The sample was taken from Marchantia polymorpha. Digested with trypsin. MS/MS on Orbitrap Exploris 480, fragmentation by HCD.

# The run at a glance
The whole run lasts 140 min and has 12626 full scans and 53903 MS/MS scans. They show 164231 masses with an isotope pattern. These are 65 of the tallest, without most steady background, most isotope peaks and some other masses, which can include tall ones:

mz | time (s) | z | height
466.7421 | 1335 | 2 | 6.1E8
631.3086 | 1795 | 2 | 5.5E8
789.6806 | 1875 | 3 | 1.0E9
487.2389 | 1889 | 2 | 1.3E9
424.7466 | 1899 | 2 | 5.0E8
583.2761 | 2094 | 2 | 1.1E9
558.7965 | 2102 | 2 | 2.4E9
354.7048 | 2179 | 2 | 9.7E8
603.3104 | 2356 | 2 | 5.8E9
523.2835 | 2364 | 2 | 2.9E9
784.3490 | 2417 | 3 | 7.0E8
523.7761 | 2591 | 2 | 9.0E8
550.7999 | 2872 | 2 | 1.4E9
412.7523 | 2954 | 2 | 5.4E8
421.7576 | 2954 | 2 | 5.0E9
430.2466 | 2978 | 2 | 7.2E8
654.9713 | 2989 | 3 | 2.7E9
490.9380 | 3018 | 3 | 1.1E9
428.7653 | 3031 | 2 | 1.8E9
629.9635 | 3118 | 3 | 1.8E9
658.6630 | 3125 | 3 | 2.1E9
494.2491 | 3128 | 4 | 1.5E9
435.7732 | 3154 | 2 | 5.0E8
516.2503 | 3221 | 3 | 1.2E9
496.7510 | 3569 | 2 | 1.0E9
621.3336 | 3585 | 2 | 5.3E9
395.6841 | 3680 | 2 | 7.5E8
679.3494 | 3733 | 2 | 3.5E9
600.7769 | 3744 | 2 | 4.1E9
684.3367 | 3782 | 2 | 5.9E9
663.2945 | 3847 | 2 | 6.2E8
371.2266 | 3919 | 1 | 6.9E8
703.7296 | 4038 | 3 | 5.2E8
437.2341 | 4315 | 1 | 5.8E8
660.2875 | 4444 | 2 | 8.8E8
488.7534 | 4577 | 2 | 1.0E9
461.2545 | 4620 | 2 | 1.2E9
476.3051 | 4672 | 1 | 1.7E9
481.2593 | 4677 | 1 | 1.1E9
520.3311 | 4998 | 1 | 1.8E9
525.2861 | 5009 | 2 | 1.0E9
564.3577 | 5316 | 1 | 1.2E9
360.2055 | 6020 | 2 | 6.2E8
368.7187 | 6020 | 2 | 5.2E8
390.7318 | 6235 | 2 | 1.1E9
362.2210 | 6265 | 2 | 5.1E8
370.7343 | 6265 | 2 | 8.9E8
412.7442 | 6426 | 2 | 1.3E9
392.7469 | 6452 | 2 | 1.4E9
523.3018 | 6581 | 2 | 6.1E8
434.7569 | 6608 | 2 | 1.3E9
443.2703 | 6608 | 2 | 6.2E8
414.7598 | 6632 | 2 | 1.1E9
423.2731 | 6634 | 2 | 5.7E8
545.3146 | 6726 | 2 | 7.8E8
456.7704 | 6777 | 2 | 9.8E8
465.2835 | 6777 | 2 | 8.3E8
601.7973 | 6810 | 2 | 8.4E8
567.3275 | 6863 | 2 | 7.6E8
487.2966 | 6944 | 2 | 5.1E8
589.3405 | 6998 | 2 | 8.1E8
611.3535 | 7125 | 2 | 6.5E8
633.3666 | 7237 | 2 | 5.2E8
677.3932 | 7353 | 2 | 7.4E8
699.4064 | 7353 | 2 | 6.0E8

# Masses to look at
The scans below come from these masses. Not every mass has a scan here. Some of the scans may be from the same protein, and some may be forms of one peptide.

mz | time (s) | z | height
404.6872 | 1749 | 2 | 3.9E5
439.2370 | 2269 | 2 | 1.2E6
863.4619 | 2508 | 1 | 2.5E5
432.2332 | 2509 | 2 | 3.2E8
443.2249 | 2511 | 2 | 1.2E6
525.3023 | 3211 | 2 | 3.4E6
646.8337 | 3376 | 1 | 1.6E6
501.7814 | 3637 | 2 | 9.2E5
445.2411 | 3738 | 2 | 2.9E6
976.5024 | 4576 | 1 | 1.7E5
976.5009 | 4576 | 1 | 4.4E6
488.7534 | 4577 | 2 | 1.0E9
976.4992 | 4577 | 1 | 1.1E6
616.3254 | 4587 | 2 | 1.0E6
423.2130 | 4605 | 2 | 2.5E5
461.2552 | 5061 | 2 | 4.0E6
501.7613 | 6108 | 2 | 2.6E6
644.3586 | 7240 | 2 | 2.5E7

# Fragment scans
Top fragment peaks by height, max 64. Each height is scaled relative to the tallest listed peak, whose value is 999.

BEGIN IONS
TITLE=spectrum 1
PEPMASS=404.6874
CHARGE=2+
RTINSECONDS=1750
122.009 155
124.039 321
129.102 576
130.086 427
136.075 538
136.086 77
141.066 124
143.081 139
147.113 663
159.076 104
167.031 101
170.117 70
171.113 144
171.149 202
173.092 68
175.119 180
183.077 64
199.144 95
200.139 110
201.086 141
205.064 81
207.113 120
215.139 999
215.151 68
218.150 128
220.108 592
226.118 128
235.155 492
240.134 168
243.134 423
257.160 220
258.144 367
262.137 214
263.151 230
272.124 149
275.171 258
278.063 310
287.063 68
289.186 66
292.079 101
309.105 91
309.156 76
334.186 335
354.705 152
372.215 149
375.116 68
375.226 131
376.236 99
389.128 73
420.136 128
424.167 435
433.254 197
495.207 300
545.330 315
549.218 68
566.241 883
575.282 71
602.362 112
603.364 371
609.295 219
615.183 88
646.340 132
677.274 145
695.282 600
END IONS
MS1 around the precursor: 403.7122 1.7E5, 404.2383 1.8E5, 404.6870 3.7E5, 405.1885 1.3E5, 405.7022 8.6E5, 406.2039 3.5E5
Rank 1: IEAAC[Methylthio]QK
Estimated probability: 0.99
Protein: Golgi apparatus protein 1 (MARPO_0133s0036, A0A2R6W7Q9)
Peak labels:
a(2)	215.139
y(5)	566.241
y(1)	147.113
y(6)	695.282
y(1)-18	129.102
y(3)	424.167
y(1)-17	130.086
b(2)	243.134
y(2)-17	258.144
y(4)	495.207
y(2)	275.171
y(2)-18	257.160
internal-EAA	272.124
y(6)-18	677.274
internal-AAC[Methylthio]Q	420.136
internal-AAC[Methylthio]	292.079
y(5)-17	549.218

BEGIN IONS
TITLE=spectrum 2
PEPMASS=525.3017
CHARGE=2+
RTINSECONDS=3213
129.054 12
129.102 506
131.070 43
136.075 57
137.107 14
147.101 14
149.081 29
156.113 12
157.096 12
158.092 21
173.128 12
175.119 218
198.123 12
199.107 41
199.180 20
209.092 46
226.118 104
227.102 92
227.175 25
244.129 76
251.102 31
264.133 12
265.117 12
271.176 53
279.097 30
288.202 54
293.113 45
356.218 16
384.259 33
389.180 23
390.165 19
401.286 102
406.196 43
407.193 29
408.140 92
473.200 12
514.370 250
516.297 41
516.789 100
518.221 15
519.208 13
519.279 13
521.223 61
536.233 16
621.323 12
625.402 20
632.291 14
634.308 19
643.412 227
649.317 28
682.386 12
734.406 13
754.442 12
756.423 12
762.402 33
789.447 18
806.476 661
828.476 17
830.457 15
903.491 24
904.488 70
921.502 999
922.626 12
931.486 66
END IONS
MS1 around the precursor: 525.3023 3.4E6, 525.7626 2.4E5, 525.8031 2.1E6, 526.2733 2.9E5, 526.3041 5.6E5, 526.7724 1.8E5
Rank 1: KDYEIIIR
Estimated probability: 0.99
Protein: Biotin carboxyl carrier protein of acetyl-CoA carboxylase (AXG93_3932s1090, A0A176VKB0)
Peak labels:
y(7)	921.502
y(6)	806.476
y(4)	514.370
y(5)	643.412
y(1)	175.119
b(2)-18	226.118
y(3)	401.286
p-17^2	516.789
internal-DYE	408.140
b(2)-17	227.102
b(2)	244.129
internal-DYEI	521.223
immonium Y	136.075
y(2)	288.202
y(2)-17	271.176
internal-YE	293.113
internal-YEI	406.196
p-18^2	516.297
y(3)-17	384.259
b(6)	762.402
internal-DY-28	251.102
internal-DY	279.097
b(3)	407.193
b(5)	649.317
internal-II	227.175
y(7)-18	903.491
b(3)-18	389.180
y(1)-17	158.092
y(5)-18	625.402
internal-II-28	199.180
b(3)-17	390.165
y(6)-17	789.447
internal-EII	356.218
b(4)	536.233
b(4)-18	518.221
b(5)-17	632.291
internal-YEII	519.279
b(4)-17	519.208
a(6)	734.406
a(5)	621.323
internal-YE-28	265.117

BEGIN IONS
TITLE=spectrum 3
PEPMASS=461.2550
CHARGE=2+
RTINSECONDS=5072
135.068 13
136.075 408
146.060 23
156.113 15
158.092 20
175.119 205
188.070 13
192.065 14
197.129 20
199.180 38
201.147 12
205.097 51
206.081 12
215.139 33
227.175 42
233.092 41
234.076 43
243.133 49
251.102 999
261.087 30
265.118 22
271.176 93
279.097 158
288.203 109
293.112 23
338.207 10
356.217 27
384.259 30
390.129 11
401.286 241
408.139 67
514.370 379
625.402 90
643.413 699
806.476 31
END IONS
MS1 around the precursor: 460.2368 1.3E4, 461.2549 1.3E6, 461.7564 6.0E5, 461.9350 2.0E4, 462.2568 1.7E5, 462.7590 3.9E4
Relative to scan 2, this peptide measures about 128.09 Da lighter. The peaks in common include scan 2's y(1), y(2), y(3), y(4), y(5) and y(6). Moved by the same mass: that scan's b(3) to 279.097 (b(2) here), b(4) to 408.139 (b(3) here).
Rank 1: DYEIIIR
Estimated probability: 0.99
Protein: Biotin carboxyl carrier protein of acetyl-CoA carboxylase (AXG93_3932s1090, A0A176VKB0)
Peak labels:
a(2)	251.102
y(5)	643.413
immonium Y	136.075
y(4)	514.370
y(3)	401.286
y(1)	175.119
b(2)	279.097
y(2)	288.203
y(2)-17	271.176
y(5)-18	625.402
b(3)	408.139
internal-EI	243.133
internal-II	227.175
internal-II-28	199.180
internal-EI-28	215.139
y(6)	806.476
y(3)-17	384.259
b(2)-18	261.087
internal-EII	356.217
internal-YE	293.112
internal-YE-28	265.118
y(1)-17	158.092
b(3)-18	390.129
internal-EII-18	338.207

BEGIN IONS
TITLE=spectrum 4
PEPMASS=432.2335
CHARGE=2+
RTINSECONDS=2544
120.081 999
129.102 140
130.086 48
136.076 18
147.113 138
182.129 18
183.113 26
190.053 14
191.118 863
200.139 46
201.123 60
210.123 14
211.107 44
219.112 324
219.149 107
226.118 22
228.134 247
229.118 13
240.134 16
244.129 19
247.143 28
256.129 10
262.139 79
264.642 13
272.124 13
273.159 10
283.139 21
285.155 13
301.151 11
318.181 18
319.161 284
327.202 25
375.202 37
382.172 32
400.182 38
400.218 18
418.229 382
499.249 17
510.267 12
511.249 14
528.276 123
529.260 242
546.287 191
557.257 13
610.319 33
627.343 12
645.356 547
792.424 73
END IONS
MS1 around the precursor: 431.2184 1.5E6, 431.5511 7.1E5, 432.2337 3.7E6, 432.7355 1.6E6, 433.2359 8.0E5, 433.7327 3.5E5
Rank 1: AFVQVGDK
Estimated probability: 0.99
Protein: Biotin carboxyl carrier protein of acetyl-CoA carboxylase (AXG93_3932s1090, A0A176VKB0)
Peak labels:
immonium F	120.081
a(2)	191.118
y(6)	645.356
y(4)	418.229
b(2)	219.112
y(3)	319.161
internal-VQ	228.134
y(5)-17	529.260
y(5)	546.287
y(1)-18	129.102
y(1)	147.113
b(5)-17	528.276
internal-FV-28	219.149
y(2)	262.139
y(7)	792.424
y(1)-17	130.086
internal-VQ-28	200.139
internal-QVGD	400.182
internal-FVQ	375.202
internal-FV	247.143
internal-VQV	327.202
y(2)-18	244.129
y(4)-18	400.218
b(3)	318.181
y(5)-18^2	264.642
internal-QVG	285.155
internal-VGD	272.124
y(6)-18	627.343
y(3)-18	301.151

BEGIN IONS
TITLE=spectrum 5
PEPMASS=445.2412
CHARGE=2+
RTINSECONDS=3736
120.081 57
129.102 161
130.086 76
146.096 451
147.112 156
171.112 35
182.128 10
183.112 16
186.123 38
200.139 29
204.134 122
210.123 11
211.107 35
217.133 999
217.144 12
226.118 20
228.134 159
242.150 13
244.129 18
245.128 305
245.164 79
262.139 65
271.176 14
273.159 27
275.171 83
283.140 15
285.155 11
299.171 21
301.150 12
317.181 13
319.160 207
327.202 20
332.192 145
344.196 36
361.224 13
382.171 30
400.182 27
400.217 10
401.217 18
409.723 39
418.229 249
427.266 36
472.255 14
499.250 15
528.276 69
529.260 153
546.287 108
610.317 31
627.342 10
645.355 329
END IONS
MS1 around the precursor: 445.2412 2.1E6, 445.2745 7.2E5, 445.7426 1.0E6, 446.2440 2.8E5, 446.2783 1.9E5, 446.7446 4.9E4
Against scan 4, this peptide measures about 26.02 Da heavier. Recurring here: that scan's y(1), y(2), y(3), y(4), y(5) and y(6). Moved by the same mass: that scan's b(2) to 245.128, b(3) to 344.196.
Rank 1: [Delta:H(2)C(2)]-AFVQVGDK
Estimated probability: 0.80
Protein: Biotin carboxyl carrier protein of acetyl-CoA carboxylase (AXG93_3932s1090, A0A176VKB0), if the peptide is right
Peak labels:
a(2)	217.133
y(6)	645.355
b(2)	245.128
y(4)	418.229
y(3)	319.160
y(1)-18	129.102
internal-VQ	228.134
y(1)	147.112
y(5)-17	529.260
y(5)	546.287
y(1)-17	130.086
y(5)-18	528.276
y(2)	262.139
immonium F	120.081
b(3)	344.196
internal-VQ-28	200.139
internal-QVGD	400.182
internal-VQV	327.202
y(2)-18	244.129
b(4)	472.255
y(3)-18	301.150
internal-QVG	285.155
y(4)-18	400.217
y(6)-18	627.342

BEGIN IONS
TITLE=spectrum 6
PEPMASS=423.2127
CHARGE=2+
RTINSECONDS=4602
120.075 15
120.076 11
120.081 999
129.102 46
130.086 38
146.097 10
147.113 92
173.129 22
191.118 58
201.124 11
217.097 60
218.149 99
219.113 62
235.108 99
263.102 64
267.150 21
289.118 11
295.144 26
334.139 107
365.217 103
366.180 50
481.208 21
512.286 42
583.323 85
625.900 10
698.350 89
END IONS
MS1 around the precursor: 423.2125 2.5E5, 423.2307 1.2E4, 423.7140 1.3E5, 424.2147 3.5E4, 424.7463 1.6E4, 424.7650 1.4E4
Rank 1: FDAFFAK
Estimated probability: 0.99
Protein: Golgi apparatus protein 1 (MARPO_0133s0036, A0A2R6W7Q9)
Peak labels:
immonium F	120.081
b(3)	334.139
y(3)	365.217
a(2)	235.108
y(2)	218.149
y(1)	147.113
y(6)	698.350
y(5)	583.323
b(2)	263.102
internal-AF	219.113
internal-AF-28	191.118
internal-AFF	366.180
y(1)-18	129.102
y(4)	512.286
y(1)-17	130.086
internal-FF	295.144
internal-FF-28	267.150
b(4)	481.208
y(2)-17	201.124

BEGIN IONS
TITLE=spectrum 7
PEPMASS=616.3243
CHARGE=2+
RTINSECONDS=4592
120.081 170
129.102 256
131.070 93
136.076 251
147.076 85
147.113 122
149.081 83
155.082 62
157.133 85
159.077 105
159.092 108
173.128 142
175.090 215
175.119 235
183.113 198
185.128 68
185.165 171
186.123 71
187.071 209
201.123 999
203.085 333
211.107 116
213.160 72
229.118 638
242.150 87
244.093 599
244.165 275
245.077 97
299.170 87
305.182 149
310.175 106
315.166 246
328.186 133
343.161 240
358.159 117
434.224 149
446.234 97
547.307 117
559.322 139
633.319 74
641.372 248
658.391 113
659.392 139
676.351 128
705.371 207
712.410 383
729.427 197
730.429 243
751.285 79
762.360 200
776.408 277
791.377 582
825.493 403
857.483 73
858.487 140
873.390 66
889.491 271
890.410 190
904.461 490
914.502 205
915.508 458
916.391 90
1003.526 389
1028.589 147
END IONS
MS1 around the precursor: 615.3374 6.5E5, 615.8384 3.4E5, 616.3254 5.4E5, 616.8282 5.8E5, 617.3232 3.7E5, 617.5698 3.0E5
Rank 1: EVVLDEIESAK
Estimated probability: 0.99
Protein: Golgi apparatus protein 1 (MARPO_0133s0036, A0A2R6W7Q9)
Peak labels:
a(2)	201.123
b(2)	229.118
y(7)	791.377
y(8)	904.461
y(9)	1003.526
y(1)-18	129.102
y(3)	305.182
y(4)	434.224
b(3)	328.186
y(6)	676.351
y(1)	147.113
internal-LDE	358.159
y(5)	547.307
b(2)-18	211.107
b(3)-18	310.175
Looks chimeric with: MALGQAVLAAER, 2+, precursor 615.34. Ions: y(1) 175.119, b(2) 203.085, y(4) 446.234, y(5) 559.322, y(6) 658.391, y(7) 729.427, y(8) 857.483, y(9) 914.502

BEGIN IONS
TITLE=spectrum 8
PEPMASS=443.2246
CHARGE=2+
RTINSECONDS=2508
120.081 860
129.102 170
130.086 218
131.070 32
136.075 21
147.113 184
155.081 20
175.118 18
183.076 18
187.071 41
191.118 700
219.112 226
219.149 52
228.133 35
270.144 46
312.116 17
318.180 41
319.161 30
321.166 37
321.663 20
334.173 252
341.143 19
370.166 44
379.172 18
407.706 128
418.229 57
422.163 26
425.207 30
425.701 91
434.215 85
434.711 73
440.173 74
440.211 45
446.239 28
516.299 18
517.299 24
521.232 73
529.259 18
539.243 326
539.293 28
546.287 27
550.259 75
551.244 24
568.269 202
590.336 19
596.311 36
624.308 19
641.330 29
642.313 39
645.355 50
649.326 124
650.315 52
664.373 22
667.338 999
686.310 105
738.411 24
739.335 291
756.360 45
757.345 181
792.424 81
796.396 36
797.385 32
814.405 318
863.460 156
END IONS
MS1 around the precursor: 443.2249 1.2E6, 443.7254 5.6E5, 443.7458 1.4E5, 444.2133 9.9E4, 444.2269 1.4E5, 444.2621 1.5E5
Against scan 4, this peptide measures about 21.98 Da heavier. Recurring here: scan 4's b(2), b(3) and y(1). Moved by the same mass: scan 4's y(3) to 341.143, y(4) to 440.211, y(5) to 568.269, y(6) to 667.338, y(7) to 814.405.
Rank 1: AFVQVGDK + a sodium ion in place of a proton (+21.982 Da) (site open)
Estimated probability: 0.90
Protein: Biotin carboxyl carrier protein of acetyl-CoA carboxylase (AXG93_3932s1090, A0A176VKB0)
Peak labels:
y(6)	667.338
immonium F	120.081
a(2)	191.118
y(7)	814.405
b(7)	739.335
y(6)^2	334.173
b(2)	219.112
y(1)-17	130.086
y(5)	568.269
y(1)	147.113
y(1)-18	129.102
y(7)^2	407.706
y(6)-18	649.326
p-18^2	434.215
y(5)-18	550.259
p-17^2	434.711
y(6)-17	650.315
y(4)	440.211
b(3)	318.180
y(7)-18	796.396
internal-VQ	228.133
y(7)-17	797.385
b(4)	446.239
internal-QVGD[Cation:Na]	422.163
y(5)-17	551.244
y(3)	341.143

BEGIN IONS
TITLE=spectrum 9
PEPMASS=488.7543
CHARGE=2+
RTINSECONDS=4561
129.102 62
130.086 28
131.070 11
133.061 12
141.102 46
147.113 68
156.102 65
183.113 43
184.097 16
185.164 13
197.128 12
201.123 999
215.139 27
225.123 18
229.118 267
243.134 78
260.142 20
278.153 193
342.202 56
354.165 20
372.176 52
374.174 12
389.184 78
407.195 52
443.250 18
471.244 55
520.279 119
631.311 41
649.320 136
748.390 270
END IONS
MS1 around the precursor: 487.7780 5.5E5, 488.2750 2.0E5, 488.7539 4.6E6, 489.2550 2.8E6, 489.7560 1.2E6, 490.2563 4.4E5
Rank 1: DIVELEMK
Estimated probability: 0.99
Protein: Biotin carboxyl carrier protein of acetyl-CoA carboxylase (AXG93_3932s1090, A0A176VKB0)
Peak labels:
a(2)	201.123
y(6)	748.390
b(2)	229.118
y(2)	278.153
y(5)	649.320
y(4)	520.279
y(3)-18	389.184
internal-EL	243.134
y(1)	147.113
y(1)-18	129.102
internal-IVE	342.202
internal-VELE	471.244
y(3)	407.195
internal-ELE	372.176
y(5)-18	631.311
y(1)-17	130.086
internal-EL-28	215.139
internal-ELE-18	354.165
y(2)-18	260.142
internal-EL-18	225.123
internal-LEM	374.174

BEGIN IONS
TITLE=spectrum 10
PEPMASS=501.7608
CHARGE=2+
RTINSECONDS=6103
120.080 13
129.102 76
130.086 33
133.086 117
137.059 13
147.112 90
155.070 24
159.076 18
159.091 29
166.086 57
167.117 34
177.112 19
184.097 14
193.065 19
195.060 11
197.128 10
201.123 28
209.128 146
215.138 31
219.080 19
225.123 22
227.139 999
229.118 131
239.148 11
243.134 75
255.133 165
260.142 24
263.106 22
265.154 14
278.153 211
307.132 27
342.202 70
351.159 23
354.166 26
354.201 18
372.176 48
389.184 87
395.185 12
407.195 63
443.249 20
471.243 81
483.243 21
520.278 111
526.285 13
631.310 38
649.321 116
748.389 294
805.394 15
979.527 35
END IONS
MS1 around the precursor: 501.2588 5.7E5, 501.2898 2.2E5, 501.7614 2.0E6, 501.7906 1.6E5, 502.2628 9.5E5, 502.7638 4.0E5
Relative to scan 9, the neutral mass is about 26.01 Da heavier. Shared peaks include that scan's y(1), y(2), y(3), y(4), y(5) and y(6). Moved by the same mass: that scan's b(2) to 255.133.
Rank 1: [Delta:H(2)C(2)]-DIVELEMK
Estimated probability: 0.85
Protein: Biotin carboxyl carrier protein of acetyl-CoA carboxylase (AXG93_3932s1090, A0A176VKB0)
Peak labels:
a(2)	227.139
y(6)	748.389
y(2)	278.153
b(2)	255.133
internal-VE	229.118
y(5)	649.321
y(4)	520.278
y(1)	147.112
y(3)-18	389.184
internal-VELE	471.243
y(1)-18	129.102
internal-EL	243.134
internal-IVE	342.202
y(3)	407.195
internal-ELE	372.176
y(5)-18	631.310
y(1)-17	130.086
internal-EL-28	215.138
internal-VE-28	201.123
internal-ELE-18	354.166
y(2)-18	260.142
internal-EL-18	225.123
b(4)	483.243
b(3)	354.201

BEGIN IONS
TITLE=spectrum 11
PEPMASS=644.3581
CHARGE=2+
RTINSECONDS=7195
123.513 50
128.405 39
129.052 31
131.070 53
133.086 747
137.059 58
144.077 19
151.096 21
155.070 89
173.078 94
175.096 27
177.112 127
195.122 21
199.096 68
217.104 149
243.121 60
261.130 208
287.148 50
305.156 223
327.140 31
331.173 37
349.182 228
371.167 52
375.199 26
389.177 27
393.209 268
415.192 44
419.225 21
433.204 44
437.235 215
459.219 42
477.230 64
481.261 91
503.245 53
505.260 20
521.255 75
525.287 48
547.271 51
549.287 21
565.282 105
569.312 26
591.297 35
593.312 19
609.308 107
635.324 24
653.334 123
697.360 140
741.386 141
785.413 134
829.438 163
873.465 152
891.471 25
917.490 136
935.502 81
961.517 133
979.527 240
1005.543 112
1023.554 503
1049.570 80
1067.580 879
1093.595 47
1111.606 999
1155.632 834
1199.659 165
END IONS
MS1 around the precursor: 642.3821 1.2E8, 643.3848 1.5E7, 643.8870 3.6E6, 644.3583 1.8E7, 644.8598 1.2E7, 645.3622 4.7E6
Rank 1: unassigned

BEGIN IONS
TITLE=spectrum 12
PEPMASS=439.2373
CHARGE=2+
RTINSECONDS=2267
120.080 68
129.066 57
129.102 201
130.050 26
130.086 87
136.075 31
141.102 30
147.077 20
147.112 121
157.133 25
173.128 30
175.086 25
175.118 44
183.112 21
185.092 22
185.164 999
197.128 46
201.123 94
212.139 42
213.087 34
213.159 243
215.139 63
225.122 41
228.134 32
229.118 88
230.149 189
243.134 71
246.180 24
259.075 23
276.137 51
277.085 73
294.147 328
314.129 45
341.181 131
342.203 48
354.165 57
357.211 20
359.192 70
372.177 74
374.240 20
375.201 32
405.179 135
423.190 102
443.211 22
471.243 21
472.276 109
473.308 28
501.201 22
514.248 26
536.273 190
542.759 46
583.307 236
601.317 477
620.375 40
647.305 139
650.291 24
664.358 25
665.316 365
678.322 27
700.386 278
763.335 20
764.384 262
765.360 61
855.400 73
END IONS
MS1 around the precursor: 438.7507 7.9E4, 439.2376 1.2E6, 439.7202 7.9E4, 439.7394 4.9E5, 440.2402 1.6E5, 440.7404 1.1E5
Rank 1: IVELEM[Oxidation]K
Estimated probability: 0.99
Protein: Biotin carboxyl carrier protein of acetyl-CoA carboxylase (AXG93_3932s1090, A0A176VKB0)
Peak labels:
a(2)	185.164
y(5)-64	601.317
y(5)	665.316
y(2)	294.147
y(6)-64	700.386
y(6)	764.384
b(2)	213.159
y(1)-18	129.102
y(4)	536.273
y(2)-64	230.149
y(5)-18	647.305
y(3)-18	405.179
y(1)	147.112
y(4)-64	472.276
y(3)	423.190
internal-VE-28	201.123
internal-VE	229.118
y(1)-17	130.086
internal-ELE	372.177
internal-EM[Oxidation]	277.085
internal-EL	243.134
y(3)-64	359.192
internal-EL-28	215.139
internal-ELE-18	354.165
y(2)-18	276.137
b(3)	342.203
internal-EL-18	225.122
internal-EM[Oxidation]-18	259.075
internal-VELE	471.243

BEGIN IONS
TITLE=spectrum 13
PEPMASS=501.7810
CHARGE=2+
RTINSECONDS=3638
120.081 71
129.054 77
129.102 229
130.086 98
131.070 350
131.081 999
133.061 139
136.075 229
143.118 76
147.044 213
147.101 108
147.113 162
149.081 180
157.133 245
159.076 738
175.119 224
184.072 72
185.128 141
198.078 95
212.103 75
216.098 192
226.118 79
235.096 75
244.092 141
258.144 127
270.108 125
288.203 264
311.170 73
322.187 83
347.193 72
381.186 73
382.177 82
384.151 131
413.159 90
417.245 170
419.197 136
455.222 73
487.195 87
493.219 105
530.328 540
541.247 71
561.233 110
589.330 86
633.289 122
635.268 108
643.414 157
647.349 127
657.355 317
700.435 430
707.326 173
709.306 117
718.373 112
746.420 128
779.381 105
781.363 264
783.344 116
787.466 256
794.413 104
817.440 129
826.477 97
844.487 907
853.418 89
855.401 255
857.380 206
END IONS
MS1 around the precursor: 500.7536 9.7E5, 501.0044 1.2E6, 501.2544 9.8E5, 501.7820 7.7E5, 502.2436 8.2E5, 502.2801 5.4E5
Rank 1: SAGSGIIELR
Estimated probability: 0.99
Protein: Prohibitin (AXG93_673s1370, A0A176WIB1)
Peak labels:
a(2)	131.081
y(8)	844.487
b(2)	159.076
y(4)	530.328
y(6)	700.435
y(2)	288.203
y(7)	787.466
y(1)	175.119
b(3)	216.098
y(3)	417.245
y(5)	643.414
internal-SGI	258.144
y(8)-18	826.477
b(6)-18	455.222

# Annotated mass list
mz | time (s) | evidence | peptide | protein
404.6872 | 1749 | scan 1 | IEAAC[Methylthio]QK | Golgi apparatus protein 1 (A0A2R6W7Q9)
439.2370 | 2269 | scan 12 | IVELEM[Oxidation]K | Biotin carboxyl carrier protein of acetyl-CoA carboxylase (A0A176VKB0)
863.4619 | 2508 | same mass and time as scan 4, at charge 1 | AFVQVGDK | Biotin carboxyl carrier protein of acetyl-CoA carboxylase (A0A176VKB0)
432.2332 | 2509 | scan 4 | AFVQVGDK | Biotin carboxyl carrier protein of acetyl-CoA carboxylase (A0A176VKB0)
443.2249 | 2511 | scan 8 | AFVQVGDK, carrying a sodium ion in place of a proton (+21.982 Da) at an undetermined site | Biotin carboxyl carrier protein of acetyl-CoA carboxylase (A0A176VKB0)
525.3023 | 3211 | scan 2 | KDYEIIIR | Biotin carboxyl carrier protein of acetyl-CoA carboxylase (A0A176VKB0)
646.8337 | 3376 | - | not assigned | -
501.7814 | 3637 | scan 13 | SAGSGIIELR | Prohibitin (A0A176WIB1)
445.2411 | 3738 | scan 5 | [Delta:H(2)C(2)]-AFVQVGDK (uncertain) | Biotin carboxyl carrier protein of acetyl-CoA carboxylase (A0A176VKB0), if the peptide is right
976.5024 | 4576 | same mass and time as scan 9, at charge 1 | DIVELEMK | Biotin carboxyl carrier protein of acetyl-CoA carboxylase (A0A176VKB0)
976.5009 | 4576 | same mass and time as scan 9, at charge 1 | DIVELEMK | Biotin carboxyl carrier protein of acetyl-CoA carboxylase (A0A176VKB0)
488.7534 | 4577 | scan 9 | DIVELEMK | Biotin carboxyl carrier protein of acetyl-CoA carboxylase (A0A176VKB0)
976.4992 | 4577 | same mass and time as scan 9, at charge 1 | DIVELEMK | Biotin carboxyl carrier protein of acetyl-CoA carboxylase (A0A176VKB0)
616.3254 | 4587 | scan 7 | EVVLDEIESAK | Golgi apparatus protein 1 (A0A2R6W7Q9)
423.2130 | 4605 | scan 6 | FDAFFAK | Golgi apparatus protein 1 (A0A2R6W7Q9)
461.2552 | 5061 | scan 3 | DYEIIIR | Biotin carboxyl carrier protein of acetyl-CoA carboxylase (A0A176VKB0)
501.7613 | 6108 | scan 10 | [Delta:H(2)C(2)]-DIVELEMK | Biotin carboxyl carrier protein of acetyl-CoA carboxylase (A0A176VKB0)
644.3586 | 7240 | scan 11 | probably an ethoxylated polymer, one of a series with steps of C2H4O | -

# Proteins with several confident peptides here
- Scans 1, 6 and 7: 3 peptides of Golgi apparatus protein 1 (MARPO_0133s0036, A0A2R6W7Q9). These scans cover residues 136-142, 374-380 and 476-486 of its 867 residues.
- Scans 2, 3, 4, 8, 9, 10 and 12: 5 peptides of Biotin carboxyl carrier protein of acetyl-CoA carboxylase (AXG93_3932s1090, A0A176VKB0). These scans cover residues 117-124, 126-133 and 219-226 of its 275 residues. Scan 5 may belong here too.